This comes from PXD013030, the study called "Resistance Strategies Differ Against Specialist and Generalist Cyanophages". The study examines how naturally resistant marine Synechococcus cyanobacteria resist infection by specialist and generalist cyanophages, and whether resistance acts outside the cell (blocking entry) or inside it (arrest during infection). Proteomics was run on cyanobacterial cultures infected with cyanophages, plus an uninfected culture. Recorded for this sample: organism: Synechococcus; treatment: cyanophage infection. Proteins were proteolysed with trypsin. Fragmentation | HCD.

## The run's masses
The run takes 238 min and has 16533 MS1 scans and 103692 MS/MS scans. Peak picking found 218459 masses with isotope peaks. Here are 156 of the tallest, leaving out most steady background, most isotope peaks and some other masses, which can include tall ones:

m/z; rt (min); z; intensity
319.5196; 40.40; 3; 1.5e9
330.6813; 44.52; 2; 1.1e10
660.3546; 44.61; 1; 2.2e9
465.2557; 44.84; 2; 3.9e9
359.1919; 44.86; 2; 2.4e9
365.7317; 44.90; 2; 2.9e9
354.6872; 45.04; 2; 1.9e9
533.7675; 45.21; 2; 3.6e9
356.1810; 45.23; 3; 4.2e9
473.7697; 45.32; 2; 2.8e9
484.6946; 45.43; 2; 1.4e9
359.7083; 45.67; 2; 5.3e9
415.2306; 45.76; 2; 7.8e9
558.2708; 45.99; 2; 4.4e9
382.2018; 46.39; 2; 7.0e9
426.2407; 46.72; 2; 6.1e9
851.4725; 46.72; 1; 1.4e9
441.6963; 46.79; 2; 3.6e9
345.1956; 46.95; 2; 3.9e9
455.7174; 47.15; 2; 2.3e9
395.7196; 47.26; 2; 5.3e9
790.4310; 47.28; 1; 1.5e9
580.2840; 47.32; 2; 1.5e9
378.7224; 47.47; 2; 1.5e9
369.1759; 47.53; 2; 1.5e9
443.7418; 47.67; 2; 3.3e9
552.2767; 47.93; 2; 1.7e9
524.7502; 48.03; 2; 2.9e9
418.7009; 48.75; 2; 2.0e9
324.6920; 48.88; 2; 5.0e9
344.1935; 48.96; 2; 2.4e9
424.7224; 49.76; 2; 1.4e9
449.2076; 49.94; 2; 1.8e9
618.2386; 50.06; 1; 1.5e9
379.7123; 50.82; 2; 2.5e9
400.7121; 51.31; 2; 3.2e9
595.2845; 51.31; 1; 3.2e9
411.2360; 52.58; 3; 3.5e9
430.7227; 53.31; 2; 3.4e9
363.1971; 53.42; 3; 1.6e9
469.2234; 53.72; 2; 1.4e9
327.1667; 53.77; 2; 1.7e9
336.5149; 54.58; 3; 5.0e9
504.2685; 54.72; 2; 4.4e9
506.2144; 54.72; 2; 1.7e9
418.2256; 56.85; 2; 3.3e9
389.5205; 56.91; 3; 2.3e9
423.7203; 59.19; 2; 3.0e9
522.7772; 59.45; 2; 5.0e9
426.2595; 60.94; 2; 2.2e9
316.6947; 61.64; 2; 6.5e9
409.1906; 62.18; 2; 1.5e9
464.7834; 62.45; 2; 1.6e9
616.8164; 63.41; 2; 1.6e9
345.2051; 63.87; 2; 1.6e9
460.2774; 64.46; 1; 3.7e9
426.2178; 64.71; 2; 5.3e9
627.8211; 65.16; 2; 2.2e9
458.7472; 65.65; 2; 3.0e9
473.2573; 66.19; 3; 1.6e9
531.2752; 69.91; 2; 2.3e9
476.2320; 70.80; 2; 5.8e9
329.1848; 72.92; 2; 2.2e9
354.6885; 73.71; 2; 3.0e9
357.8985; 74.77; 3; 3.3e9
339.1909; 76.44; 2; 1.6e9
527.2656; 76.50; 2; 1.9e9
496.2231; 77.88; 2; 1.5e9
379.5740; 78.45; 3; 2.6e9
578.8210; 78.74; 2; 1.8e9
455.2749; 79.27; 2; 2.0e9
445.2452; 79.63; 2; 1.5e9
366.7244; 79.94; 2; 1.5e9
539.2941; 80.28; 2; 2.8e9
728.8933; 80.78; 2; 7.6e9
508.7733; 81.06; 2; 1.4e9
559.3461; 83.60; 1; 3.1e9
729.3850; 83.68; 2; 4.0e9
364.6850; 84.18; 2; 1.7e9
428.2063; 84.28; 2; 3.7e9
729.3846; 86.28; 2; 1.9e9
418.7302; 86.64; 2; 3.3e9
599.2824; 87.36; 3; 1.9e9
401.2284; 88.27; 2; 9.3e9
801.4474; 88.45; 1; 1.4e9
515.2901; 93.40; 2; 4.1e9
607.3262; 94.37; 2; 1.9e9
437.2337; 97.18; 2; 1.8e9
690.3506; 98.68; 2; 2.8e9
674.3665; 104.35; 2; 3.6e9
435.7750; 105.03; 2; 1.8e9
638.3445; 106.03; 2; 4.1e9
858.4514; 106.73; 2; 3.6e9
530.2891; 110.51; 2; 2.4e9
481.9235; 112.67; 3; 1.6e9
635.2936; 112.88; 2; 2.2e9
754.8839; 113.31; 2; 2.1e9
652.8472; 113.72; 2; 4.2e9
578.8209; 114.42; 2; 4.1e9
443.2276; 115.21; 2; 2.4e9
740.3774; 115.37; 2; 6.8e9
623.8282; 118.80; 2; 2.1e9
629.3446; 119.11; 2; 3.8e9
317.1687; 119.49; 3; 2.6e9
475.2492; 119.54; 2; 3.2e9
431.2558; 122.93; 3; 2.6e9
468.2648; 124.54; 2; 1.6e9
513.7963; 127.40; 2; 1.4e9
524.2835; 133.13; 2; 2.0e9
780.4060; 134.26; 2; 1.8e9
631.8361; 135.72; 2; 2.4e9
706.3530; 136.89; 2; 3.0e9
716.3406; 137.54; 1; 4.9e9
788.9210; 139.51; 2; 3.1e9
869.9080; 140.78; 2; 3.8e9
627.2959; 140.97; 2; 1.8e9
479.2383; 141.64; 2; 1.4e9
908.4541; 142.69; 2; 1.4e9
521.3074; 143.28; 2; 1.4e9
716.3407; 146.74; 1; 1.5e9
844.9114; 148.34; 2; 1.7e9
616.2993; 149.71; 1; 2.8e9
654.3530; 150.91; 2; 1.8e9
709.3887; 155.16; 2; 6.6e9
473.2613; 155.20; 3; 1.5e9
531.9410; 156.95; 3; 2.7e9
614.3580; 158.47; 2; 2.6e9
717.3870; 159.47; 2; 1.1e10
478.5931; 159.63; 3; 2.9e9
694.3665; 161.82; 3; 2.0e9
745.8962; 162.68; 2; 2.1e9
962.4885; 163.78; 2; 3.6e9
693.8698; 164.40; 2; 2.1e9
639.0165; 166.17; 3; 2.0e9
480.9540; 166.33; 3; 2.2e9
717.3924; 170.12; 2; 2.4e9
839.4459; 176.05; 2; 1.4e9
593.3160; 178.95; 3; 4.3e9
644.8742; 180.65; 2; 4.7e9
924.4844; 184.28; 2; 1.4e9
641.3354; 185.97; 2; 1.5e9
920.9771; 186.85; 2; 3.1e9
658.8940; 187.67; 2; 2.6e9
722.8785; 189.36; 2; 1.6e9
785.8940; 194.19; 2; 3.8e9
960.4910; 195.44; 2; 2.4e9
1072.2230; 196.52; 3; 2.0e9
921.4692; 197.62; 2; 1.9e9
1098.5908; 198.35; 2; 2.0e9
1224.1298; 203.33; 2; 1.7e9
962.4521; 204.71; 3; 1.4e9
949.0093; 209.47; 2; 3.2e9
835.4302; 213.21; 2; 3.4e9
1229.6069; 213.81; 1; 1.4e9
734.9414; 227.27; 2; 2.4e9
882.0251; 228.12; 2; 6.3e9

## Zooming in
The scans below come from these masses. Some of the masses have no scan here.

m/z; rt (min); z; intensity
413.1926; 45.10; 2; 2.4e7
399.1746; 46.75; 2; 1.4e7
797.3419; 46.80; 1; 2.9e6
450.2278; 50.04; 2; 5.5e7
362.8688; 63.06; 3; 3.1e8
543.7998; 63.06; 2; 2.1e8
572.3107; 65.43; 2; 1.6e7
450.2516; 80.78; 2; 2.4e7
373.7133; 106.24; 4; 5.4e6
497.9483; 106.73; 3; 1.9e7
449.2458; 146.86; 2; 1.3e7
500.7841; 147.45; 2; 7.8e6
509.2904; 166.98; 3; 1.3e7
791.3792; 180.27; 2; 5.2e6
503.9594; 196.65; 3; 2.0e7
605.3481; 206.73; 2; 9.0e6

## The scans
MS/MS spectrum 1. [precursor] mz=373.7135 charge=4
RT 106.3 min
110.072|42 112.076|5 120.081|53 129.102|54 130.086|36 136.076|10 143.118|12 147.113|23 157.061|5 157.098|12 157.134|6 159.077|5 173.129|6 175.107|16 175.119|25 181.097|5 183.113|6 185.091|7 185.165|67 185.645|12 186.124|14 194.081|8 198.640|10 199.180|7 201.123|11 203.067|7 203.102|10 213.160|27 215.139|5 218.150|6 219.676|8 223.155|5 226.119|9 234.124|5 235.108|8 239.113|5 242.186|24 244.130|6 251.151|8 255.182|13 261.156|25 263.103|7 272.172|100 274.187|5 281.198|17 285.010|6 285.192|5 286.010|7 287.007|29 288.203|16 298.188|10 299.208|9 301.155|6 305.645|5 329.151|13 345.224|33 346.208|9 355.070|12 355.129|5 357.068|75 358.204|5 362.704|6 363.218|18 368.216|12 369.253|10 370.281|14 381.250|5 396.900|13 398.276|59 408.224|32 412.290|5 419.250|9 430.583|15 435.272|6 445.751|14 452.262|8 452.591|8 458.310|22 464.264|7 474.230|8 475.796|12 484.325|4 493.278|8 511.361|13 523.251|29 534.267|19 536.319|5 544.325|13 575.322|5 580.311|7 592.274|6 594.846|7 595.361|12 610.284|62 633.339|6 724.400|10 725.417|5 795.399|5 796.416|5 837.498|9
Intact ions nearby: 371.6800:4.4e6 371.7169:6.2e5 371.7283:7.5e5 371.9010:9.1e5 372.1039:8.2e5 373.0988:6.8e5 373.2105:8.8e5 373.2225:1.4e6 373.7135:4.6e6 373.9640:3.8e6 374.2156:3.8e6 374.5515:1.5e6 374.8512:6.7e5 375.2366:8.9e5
Assignment: TTTTHLIEHLAVR
Estimated confidence: 99%
Not ruled out: none close
Matched peaks: 110.07 = imm. H; 345.22 = y3; 175.12 = y1; 458.31 = y4; 363.22 = y9^3; 175.11 = a2; 430.58 = y11^3; 396.90 = y10^3; 544.33 = y9^2; 595.36 = y5; 475.80 = y8^2; 298.19 = y5^2; 203.10 = b2; 724.40 = y6; 837.50 = y7; 419.25 = y7^2; 464.26 = y12^3; 594.85 = y10^2; 185.09 = b2-18; 362.70 = y6^2; 274.19 = y2
Likely co-fragmented peptide: GKLVLSDFNK/3 at m/z 374.22, with 147.11 = y1; 186.12 = b2; 261.16 = y2; 299.21 = b3; 398.28 = b4; 408.22 = y3; 511.36 = b5; 523.25 = y4; 610.28 = y5

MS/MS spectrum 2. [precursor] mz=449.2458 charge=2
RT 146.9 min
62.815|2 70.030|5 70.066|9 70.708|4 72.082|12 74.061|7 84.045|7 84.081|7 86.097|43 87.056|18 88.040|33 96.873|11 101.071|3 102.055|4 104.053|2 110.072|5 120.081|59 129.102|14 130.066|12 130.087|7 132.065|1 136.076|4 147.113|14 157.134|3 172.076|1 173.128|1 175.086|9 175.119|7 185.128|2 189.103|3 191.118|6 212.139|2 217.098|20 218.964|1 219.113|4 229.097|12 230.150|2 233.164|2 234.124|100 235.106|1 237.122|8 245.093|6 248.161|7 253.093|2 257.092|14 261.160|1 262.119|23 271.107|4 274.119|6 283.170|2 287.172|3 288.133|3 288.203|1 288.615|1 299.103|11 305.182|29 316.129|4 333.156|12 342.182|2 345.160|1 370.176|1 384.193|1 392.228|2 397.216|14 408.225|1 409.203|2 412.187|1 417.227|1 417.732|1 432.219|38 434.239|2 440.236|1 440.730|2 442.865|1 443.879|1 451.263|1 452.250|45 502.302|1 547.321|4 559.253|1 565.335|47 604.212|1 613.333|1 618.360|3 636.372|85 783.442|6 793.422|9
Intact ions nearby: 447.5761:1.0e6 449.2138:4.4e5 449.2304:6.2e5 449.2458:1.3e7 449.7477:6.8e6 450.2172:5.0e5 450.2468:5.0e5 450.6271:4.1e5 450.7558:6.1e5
Assignment: NFALFGTK
Estimated confidence: 99%
Not ruled out: none close
Matched peaks: 234.12 = a2; 636.37 = y6; 120.08 = imm. F; 565.34 = y5; 452.25 = y4; 86.10 = imm. L/I; 305.18 = y3; 262.12 = b2; 87.06 = a1; 129.10 = y1-18; 147.11 = y1; 333.16 = b3; 74.06 = imm. T; 84.08 = imm. K-17; 248.16 = y2; 130.09 = y1-17; 783.44 = y7; 245.09 = b2-17; 191.12 = internal FA-28; 219.11 = internal FA; 316.13 = b3-17; 547.32 = y5-18; 618.36 = y6-18; 287.17 = y3-18; 157.13 = internal AL-28; 233.16 = internal LF-28; 440.73 = precursor-17^2; 185.13 = internal AL; 392.23 = y7^2; 230.15 = y2-18; 283.17 = y5^2; 434.24 = y4-18; 440.24 = precursor-18^2; 261.16 = internal LF

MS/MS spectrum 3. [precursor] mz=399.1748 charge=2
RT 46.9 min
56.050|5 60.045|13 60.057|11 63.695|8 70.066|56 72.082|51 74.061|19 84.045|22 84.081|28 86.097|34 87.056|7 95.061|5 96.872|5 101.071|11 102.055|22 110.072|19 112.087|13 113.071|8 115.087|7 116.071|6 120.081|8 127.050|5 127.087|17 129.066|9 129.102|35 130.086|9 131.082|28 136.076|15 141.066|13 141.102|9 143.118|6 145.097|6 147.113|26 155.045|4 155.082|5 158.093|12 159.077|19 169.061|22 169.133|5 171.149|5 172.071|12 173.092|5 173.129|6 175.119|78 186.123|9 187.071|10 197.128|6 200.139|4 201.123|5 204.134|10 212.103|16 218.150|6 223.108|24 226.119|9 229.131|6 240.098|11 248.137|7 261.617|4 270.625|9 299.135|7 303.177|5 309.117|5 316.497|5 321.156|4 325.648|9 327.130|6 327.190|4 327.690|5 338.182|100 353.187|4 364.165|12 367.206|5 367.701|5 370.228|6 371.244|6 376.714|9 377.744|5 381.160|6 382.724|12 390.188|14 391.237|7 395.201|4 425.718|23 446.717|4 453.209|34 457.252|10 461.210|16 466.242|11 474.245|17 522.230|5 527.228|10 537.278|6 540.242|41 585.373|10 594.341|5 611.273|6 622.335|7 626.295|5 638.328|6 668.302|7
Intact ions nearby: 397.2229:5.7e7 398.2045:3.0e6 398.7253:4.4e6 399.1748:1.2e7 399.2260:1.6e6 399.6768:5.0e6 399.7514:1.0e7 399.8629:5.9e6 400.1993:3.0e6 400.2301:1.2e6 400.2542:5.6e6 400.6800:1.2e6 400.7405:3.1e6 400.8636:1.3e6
Assignment: EGASDYR
Estimated confidence: 99%
Not ruled out: none close
Matched peaks: 338.18 = y2; 175.12 = y1; 540.24 = y4; 453.21 = y3; 102.06 = a1; 169.06 = b2-18; 84.05 = imm. E-18; 159.08 = a2; 136.08 = imm. Y; 112.09 = imm. R-17; 60.05 = imm. S; 158.09 = y1-17; 240.10 = b3-18; 187.07 = b2; 325.65 = y6-18^2; 270.63 = y4^2; 668.30 = y6; 327.13 = b4-18; 611.27 = y5; 522.23 = y4-18; 321.16 = y2-17; 261.62 = y4-18^2

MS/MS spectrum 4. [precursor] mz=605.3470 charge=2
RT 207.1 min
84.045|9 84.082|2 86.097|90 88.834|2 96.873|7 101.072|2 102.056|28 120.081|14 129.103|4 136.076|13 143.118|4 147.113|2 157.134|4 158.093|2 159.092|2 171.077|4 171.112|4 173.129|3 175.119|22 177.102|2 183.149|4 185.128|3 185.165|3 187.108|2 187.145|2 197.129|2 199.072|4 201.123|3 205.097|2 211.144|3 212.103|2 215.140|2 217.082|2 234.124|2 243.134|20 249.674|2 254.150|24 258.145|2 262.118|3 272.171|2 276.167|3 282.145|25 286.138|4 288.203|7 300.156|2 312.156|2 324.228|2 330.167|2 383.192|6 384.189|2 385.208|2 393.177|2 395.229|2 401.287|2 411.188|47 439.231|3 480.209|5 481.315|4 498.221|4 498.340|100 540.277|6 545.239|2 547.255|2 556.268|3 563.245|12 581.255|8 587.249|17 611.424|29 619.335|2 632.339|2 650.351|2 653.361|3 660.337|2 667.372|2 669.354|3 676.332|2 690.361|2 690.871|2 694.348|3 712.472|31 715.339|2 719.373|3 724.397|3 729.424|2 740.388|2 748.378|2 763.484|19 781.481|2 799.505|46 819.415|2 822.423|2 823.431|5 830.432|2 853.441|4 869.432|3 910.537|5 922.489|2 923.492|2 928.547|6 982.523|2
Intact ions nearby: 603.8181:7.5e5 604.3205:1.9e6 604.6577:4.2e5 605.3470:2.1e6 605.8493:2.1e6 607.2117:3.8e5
Assignment: (-17.03)-QGLESTLPLLR
Estimated confidence: 99%
Not ruled out: none close
Matched peaks: 498.34 = y4; 86.10 = imm. L/I; 411.19 = b4; 799.51 = y7; 712.47 = y6; 611.42 = y5; 102.06 = imm. E; 282.15 = b3; 254.15 = a3; 175.12 = y1; 243.13 = internal LE; 84.05 = a1; 581.26 = b6-18; 288.20 = y2; 383.19 = a4; 928.55 = y8; 910.54 = y8-18; 480.21 = b5-18; 183.15 = internal LP-28; 199.07 = internal ES-18; 143.12 = internal GL-28; 171.11 = internal GL; 498.22 = b5; 481.32 = y4-17; 211.14 = internal LP; 694.35 = b7-18; 215.14 = internal TL; 217.08 = internal ES; 158.09 = y1-17; 401.29 = y3; 324.23 = internal LPL; 101.07 = imm. Q; 197.13 = internal TL-18; 393.18 = b4-18; 300.16 = internal GLE; 187.15 = internal TL-28; 923.49 = b9 13C; 312.16 = internal LES-18; 330.17 = internal LES; 922.49 = b9

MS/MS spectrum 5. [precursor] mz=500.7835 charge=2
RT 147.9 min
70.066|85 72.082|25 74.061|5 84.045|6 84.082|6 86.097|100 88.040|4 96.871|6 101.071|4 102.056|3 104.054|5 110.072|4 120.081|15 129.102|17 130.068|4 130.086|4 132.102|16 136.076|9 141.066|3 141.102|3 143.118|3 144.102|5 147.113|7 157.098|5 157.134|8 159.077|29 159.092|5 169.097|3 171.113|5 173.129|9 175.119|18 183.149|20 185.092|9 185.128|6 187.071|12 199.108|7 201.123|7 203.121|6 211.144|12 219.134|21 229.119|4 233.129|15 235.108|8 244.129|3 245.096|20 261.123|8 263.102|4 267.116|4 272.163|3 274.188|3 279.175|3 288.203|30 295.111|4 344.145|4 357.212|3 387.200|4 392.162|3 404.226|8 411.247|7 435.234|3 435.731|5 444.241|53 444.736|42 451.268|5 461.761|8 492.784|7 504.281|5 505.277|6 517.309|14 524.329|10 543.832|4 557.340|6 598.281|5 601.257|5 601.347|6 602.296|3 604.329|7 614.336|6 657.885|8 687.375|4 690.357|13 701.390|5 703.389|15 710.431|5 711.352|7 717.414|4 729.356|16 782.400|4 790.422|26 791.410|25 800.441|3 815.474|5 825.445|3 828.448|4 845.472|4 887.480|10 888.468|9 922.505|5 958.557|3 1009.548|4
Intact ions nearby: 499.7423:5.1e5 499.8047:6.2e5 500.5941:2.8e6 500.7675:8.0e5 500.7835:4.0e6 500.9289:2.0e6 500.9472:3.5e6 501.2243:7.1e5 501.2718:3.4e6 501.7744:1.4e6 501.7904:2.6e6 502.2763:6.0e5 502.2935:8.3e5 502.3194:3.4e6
Assignment: LPSWLTQR
Estimated confidence: 99%
Not ruled out: none close
Matched peaks: 86.10 = imm. L/I; 70.07 = imm. P; 444.24 = y7^2; 790.42 = y6; 183.15 = a2; 175.12 = y1; 703.39 = y5; 517.31 = y4; 211.14 = b2; 887.48 = y7; 404.23 = y3; 84.05 = imm. Q-17; 435.73 = y7-17^2; 159.09 = imm. W; 74.06 = imm. T; 101.07 = imm. Q; 387.20 = y3-17; 435.23 = y7-18^2
Likely co-fragmented peptide: DALDKLQLSDAALK/3 at m/z 500.95, with 147.11 = y1; 187.07 = b2; 604.33 = y6; 717.41 = y7; 845.47 = y8; 958.56 = y9

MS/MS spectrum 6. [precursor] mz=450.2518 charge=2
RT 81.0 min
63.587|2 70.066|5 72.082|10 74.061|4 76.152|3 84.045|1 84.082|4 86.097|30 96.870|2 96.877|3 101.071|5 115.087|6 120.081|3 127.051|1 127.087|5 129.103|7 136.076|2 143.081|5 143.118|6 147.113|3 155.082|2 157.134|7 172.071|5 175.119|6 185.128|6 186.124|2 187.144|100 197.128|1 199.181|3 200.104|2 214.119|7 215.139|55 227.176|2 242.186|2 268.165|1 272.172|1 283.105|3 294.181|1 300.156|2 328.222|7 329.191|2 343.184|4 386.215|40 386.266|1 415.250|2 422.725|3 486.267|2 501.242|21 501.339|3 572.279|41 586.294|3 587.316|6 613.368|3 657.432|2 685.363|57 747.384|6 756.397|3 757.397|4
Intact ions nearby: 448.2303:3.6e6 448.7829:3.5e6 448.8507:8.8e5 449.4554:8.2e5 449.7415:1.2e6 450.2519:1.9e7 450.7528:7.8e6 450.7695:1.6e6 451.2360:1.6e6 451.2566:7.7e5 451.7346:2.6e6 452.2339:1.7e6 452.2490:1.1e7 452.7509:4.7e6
Assignment: TLLADGPGR
Estimated confidence: 99%
Not ruled out: none close
Matched peaks: 187.14 = a2; 685.36 = y7; 215.14 = b2; 572.28 = y6; 386.22 = y4; 86.10 = imm. L/I; 501.24 = y5; 328.22 = b3; 157.13 = internal LA-28; 175.12 = y1; 185.13 = internal LA; 70.07 = imm. P; 127.09 = internal GP-28; 74.06 = a1; 343.18 = y7^2; 199.18 = internal LL-28; 329.19 = y3; 155.08 = internal GP; 227.18 = internal LL; 300.16 = internal LAD; 197.13 = b2-18

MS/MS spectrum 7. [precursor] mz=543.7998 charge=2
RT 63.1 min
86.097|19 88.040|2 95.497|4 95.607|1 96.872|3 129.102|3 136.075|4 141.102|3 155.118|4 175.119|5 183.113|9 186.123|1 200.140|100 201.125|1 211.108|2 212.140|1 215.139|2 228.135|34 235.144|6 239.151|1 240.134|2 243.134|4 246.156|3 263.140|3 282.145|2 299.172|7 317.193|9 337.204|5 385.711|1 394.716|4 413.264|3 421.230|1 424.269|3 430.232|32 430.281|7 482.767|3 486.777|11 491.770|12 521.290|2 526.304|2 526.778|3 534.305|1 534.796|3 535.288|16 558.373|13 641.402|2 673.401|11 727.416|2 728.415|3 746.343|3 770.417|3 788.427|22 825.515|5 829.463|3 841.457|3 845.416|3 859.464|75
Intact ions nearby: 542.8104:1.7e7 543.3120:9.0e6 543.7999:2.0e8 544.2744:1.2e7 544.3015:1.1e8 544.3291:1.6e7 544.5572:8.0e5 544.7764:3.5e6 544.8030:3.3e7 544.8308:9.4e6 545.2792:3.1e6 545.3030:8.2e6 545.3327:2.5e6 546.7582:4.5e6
Assignment: NIADDKIAAR
Estimated confidence: 99%
Not ruled out: none close
Matched peaks: 200.14 = a2; 859.46 = y8; 228.14 = b2; 430.23 = y8^2; 788.43 = y7; 86.10 = imm. L/I; 535.29 = precursor-17^2; 558.37 = y5; 673.40 = y6; 486.78 = y9^2; 317.19 = y3; 299.17 = b3; 430.28 = y4; 175.12 = y1; 337.20 = y6^2; 394.72 = y7^2; 534.80 = precursor-18^2; 246.16 = y2; 88.04 = imm. D; 211.11 = b2-17; 282.15 = b3-17; 385.71 = b7^2; 421.23 = b8^2

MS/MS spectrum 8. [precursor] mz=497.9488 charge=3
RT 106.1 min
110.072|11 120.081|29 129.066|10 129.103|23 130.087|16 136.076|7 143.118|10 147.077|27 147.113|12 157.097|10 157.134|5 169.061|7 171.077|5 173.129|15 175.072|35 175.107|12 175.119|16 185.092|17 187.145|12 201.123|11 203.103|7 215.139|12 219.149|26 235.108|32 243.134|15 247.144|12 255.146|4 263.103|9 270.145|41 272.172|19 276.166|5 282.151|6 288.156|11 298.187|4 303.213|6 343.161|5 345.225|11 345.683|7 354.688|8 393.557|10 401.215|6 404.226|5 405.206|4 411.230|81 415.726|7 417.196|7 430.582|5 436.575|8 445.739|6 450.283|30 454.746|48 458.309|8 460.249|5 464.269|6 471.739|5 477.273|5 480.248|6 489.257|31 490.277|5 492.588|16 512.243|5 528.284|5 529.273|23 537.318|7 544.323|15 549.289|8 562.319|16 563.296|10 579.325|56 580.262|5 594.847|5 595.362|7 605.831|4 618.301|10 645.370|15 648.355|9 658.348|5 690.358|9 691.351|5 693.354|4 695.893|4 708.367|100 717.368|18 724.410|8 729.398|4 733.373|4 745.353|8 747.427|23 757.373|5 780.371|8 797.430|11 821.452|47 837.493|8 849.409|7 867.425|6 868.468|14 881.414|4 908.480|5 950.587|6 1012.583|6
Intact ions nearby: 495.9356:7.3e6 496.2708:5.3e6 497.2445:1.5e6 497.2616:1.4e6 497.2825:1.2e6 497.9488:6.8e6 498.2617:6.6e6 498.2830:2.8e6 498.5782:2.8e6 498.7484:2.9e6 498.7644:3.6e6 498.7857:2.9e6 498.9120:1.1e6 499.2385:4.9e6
Same neutral mass as scan 1, at another charge and at about the same time. The peaks in common include scan 1's y5, y5^2, y6, y7, y9^2, y10^2, y11^3 and y12^3.
Assignment: TTTTHLIEHLAVR
Estimated confidence: 90%
Not ruled out: none close
Matched peaks: 185.09 = b2-18; 175.12 = y1; 645.37 = y11^2; 544.32 = y9^2; 175.11 = a2; 110.07 = imm. H; 345.23 = y3; 837.49 = y7; 724.41 = y6; 458.31 = y4; 203.10 = b2; 595.36 = y5; 464.27 = y12^3; 950.59 = y8; 594.85 = y10^2; 430.58 = y11^3; 298.19 = y5^2; 695.89 = y12^2

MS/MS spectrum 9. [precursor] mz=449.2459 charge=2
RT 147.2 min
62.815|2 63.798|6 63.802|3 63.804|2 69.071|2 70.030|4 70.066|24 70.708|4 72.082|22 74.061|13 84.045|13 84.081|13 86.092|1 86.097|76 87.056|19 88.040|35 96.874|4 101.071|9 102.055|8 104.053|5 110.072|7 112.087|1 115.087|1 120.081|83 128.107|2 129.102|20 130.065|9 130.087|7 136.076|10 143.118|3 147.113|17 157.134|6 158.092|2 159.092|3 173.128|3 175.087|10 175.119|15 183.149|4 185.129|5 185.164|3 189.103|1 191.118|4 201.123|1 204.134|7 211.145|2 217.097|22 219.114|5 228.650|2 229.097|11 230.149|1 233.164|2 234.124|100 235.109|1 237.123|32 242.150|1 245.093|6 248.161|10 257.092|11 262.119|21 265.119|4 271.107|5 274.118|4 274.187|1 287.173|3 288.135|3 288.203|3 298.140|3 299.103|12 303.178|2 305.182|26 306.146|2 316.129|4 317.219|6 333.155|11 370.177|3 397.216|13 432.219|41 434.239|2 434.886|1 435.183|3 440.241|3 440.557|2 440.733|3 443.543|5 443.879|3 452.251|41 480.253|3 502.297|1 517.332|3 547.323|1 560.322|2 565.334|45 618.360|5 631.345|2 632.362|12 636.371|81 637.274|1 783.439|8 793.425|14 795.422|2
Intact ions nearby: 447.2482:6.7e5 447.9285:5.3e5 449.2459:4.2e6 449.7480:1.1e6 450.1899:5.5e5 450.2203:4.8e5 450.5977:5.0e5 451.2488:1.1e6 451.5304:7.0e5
Same precursor as scan 2 and at about the same time. The peaks in common include scan 2's b3, y1, y2, y3, y4, y5, y6 and y7.
Assignment: NFALFGTK
Estimated confidence: 99%
Not ruled out: none close
Matched peaks: 234.12 = a2; 120.08 = imm. F; 636.37 = y6; 86.10 = imm. L/I; 565.33 = y5; 452.25 = y4; 305.18 = y3; 262.12 = b2; 129.10 = y1-18; 87.06 = a1; 147.11 = y1; 84.08 = imm. K-17; 74.06 = imm. T; 333.16 = b3; 248.16 = y2; 783.44 = y7; 130.09 = y1-17; 245.09 = b2-17; 157.13 = internal AL-28; 219.11 = internal FA; 618.36 = y6-18; 185.13 = internal AL; 316.13 = b3-17; 191.12 = internal FA-28; 440.24 = precursor-18^2; 440.73 = precursor-17^2; 288.14 = internal FGT-18; 287.17 = y3-18; 434.24 = y4-18; 306.15 = internal FGT; 547.32 = y5-18; 230.15 = y2-18

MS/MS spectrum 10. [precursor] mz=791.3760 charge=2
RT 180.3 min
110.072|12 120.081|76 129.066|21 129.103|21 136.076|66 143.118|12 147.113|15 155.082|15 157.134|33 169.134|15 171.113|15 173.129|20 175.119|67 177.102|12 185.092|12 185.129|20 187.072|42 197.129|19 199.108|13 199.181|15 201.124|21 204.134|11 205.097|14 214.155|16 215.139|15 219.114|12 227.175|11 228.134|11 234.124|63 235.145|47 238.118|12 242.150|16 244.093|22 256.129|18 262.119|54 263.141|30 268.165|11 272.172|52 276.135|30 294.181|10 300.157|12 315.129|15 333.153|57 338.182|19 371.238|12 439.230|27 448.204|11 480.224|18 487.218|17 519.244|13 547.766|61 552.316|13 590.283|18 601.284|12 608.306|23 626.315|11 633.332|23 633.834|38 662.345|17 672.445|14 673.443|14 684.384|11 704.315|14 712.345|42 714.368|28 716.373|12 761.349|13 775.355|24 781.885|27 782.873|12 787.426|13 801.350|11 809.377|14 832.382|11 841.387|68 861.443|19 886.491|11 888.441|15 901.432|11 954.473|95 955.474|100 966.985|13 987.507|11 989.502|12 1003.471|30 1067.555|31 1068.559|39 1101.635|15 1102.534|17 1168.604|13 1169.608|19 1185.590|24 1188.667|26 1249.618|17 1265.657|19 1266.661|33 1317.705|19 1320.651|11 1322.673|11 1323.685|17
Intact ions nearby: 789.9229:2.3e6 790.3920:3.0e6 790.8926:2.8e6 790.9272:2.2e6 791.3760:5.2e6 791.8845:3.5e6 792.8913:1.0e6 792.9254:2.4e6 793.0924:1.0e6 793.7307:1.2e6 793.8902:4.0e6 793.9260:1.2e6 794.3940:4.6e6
Assignment: unidentified
Some peaks fit a peptide that may have been co-isolated: AGEGPTLLEC(+57.02)LTYR/2 at m/z 790.39, with 129.07 = b2; 175.12 = y1; 315.13 = b4; 338.18 = y2; 439.23 = y3; 552.32 = y4; 626.32 = b7; 712.35 = y5; 841.39 = y6; 954.47 = y7; 1067.56 = y8; 1168.60 = y9; 1265.66 = y10; 1322.67 = y11

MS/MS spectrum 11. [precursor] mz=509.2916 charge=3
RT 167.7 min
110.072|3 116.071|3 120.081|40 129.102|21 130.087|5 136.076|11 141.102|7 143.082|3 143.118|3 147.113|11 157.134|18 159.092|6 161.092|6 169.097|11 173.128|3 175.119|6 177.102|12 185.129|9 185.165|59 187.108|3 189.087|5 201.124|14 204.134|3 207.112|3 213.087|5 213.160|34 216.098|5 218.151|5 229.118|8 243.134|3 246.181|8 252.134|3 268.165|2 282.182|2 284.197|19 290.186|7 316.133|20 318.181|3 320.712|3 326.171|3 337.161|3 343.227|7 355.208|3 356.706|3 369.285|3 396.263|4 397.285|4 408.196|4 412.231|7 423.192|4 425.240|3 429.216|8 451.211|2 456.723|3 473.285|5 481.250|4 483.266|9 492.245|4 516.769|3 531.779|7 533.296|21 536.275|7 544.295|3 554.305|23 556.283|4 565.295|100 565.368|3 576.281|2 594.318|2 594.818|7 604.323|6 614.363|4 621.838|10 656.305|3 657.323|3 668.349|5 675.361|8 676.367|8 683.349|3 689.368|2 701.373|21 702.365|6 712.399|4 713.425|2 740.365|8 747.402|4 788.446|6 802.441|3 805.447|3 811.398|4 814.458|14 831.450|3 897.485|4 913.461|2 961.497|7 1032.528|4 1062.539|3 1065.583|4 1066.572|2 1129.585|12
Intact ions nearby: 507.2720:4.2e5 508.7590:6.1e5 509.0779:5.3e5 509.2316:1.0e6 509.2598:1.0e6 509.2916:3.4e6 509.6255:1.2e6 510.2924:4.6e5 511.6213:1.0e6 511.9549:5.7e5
Assignment: VLAIPAM(+15.99)LFAAGHAK
Estimated confidence: 99%
Not ruled out: none close
Matched peaks: 565.30 = y11^2; 185.17 = a2; 120.08 = imm. F; 213.16 = b2; 554.31 = y6; 701.37 = y7; 129.10 = y1-18; 533.30 = y11-64^2; 316.13 = internal PAM(+15.99); 284.20 = b3; 157.13 = internal LA-28; 814.46 = y8; 201.12 = y2-17; 1129.59 = y11; 147.11 = y1; 169.10 = internal PA; 621.84 = y12^2; 483.27 = y5; 185.13 = internal LA; 429.22 = internal IPAM(+15.99); 961.50 = y9; 412.23 = y4; 141.10 = internal PA-28; 130.09 = y1-17; 218.15 = y2; 1032.53 = y10; 712.40 = b7; 481.25 = y9^2; 1065.58 = y11-64; 397.29 = b4; 408.20 = internal M(+15.99)LF; 110.07 = imm. H; 369.29 = a4; 337.16 = internal AAGH; 516.77 = y10^2; 355.21 = y3; 565.37 = b6; 143.08 = internal AA; 576.28 = internal PAM(+15.99)LF; 282.18 = internal AIP

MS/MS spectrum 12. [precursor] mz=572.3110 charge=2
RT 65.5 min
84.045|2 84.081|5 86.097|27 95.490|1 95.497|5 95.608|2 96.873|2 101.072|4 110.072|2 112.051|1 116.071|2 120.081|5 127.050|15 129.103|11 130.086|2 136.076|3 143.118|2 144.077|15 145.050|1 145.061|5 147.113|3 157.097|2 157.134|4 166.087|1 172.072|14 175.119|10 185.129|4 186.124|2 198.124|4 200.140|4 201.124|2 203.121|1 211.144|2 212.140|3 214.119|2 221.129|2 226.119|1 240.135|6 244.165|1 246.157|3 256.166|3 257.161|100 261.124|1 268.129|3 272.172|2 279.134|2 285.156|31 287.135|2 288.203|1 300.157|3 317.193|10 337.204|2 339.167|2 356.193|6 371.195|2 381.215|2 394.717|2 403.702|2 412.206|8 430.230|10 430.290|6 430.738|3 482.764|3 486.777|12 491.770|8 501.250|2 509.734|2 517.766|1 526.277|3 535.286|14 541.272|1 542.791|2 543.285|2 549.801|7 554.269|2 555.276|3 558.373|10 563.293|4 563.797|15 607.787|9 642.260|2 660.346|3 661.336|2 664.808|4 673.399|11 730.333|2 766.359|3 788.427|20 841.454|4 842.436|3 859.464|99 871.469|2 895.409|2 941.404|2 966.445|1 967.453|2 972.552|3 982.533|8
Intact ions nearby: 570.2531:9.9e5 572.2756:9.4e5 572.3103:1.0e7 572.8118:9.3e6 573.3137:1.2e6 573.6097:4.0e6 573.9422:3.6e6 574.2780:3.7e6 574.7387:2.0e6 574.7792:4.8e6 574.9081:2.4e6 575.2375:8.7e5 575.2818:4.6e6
Against scan 7, this peptide measures about 57.02 Da heavier. Shared peaks include scan 7's y3, y5, y6, y6^2, y7, y7^2, y8 and y9^2. Moved by the same mass: scan 7's b2 to 285.16, b3 to 356.19.
Assignment: (+57.02)-NIADDKIAAR
Estimated confidence: 70%
Not ruled out: none close
Matched peaks: 257.16 = a2; 859.46 = y8; 285.16 = b2; 86.10 = imm. L/I; 788.43 = y7; 144.08 = a1; 563.80 = precursor-17^2; 172.07 = b1; 486.78 = y9^2; 673.40 = y6; 317.19 = y3; 558.37 = y5; 175.12 = y1; 356.19 = b3; 84.08 = imm. K-17; 157.13 = internal IA-28; 185.13 = internal IA; 841.45 = y8-18; 842.44 = y8-17; 972.55 = y9; 268.13 = b2-17; 256.17 = internal IAA; 246.16 = y2; 300.16 = internal IAD; 394.72 = y7^2; 339.17 = b3-17; 337.20 = y6^2

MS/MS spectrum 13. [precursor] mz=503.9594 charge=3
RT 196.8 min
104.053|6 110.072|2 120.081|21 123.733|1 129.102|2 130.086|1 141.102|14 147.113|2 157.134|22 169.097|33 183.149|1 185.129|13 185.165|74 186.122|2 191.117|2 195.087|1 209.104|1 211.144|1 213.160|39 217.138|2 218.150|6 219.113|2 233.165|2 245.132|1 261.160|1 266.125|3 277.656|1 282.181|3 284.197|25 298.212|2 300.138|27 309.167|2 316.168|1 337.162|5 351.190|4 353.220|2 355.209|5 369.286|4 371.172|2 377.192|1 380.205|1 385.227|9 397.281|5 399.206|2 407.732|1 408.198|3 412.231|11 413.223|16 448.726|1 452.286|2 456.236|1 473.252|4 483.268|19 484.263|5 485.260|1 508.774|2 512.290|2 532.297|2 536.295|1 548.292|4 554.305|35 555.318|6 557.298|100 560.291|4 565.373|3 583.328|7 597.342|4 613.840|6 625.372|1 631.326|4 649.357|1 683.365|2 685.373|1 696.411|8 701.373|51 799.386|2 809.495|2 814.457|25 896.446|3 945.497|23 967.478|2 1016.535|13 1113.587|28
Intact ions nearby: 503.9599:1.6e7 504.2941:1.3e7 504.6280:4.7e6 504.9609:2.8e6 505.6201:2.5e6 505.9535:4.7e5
Against scan 11, the neutral mass is about 16.00 Da lighter. Shared peaks include scan 11's y1, y2, y3, y4, y5, y6, y7 and y8. Shifted by that mass, divided by the ion's charge: that scan's b7 to 696.41, y9 to 945.50, y9^2 to 473.25, y10 to 1016.54, y10^2 to 508.77.
Assignment: VLAIPAMLFAAGHAK
Estimated confidence: 99%
Not ruled out: none close
Matched peaks: 557.30 = y11^2; 185.17 = a2; 701.37 = y7; 213.16 = b2; 554.31 = y6; 169.10 = internal PA; 1113.59 = y11; 300.14 = internal PAM; 814.46 = y8; 284.20 = b3; 945.50 = y9; 157.13 = internal LA-28; 120.08 = imm. F; 483.27 = y5; 413.22 = internal IPAM; 141.10 = internal PA-28; 185.13 = internal LA; 1016.54 = y10; 412.23 = y4; 696.41 = b7; 104.05 = imm. M; 613.84 = y12^2; 218.15 = y2; 355.21 = y3; 397.28 = b4; 337.16 = internal AAGH; 560.29 = internal PAMLF; 369.29 = a4; 631.33 = internal PAMLFA; 473.25 = y9^2; 351.19 = y7^2; 565.37 = b6; 282.18 = internal AIP; 266.13 = internal AGH; 233.17 = internal LF-28; 298.21 = internal LAI; 217.14 = internal ML-28; 508.77 = y10^2; 147.11 = y1; 809.50 = b8; 191.12 = internal FA-28; 219.11 = internal FA; 110.07 = imm. H; 353.22 = internal AIPA; 129.10 = y1-18; 277.66 = y6^2; 407.73 = y8^2; 316.17 = internal AML; 261.16 = internal LF; 195.09 = internal GH; 211.14 = internal IP; 183.15 = internal IP-28; 130.09 = y1-17; 245.13 = internal ML; 209.10 = internal HA; 649.36 = y13^2

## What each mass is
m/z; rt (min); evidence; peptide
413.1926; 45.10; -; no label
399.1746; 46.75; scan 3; EGASDYR
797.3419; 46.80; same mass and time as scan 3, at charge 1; EGASDYR
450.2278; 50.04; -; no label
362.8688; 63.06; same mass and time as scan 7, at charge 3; NIADDKIAAR
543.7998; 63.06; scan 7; NIADDKIAAR
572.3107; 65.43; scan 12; (+57.02)-NIADDKIAAR (uncertain)
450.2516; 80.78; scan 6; TLLADGPGR
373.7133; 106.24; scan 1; TTTTHLIEHLAVR
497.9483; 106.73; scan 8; TTTTHLIEHLAVR
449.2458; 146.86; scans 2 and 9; NFALFGTK
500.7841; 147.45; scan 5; LPSWLTQR
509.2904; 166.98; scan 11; VLAIPAM(+15.99)LFAAGHAK
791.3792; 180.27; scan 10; no label
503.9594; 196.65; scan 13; VLAIPAMLFAAGHAK
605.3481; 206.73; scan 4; (-17.03)-QGLESTLPLLR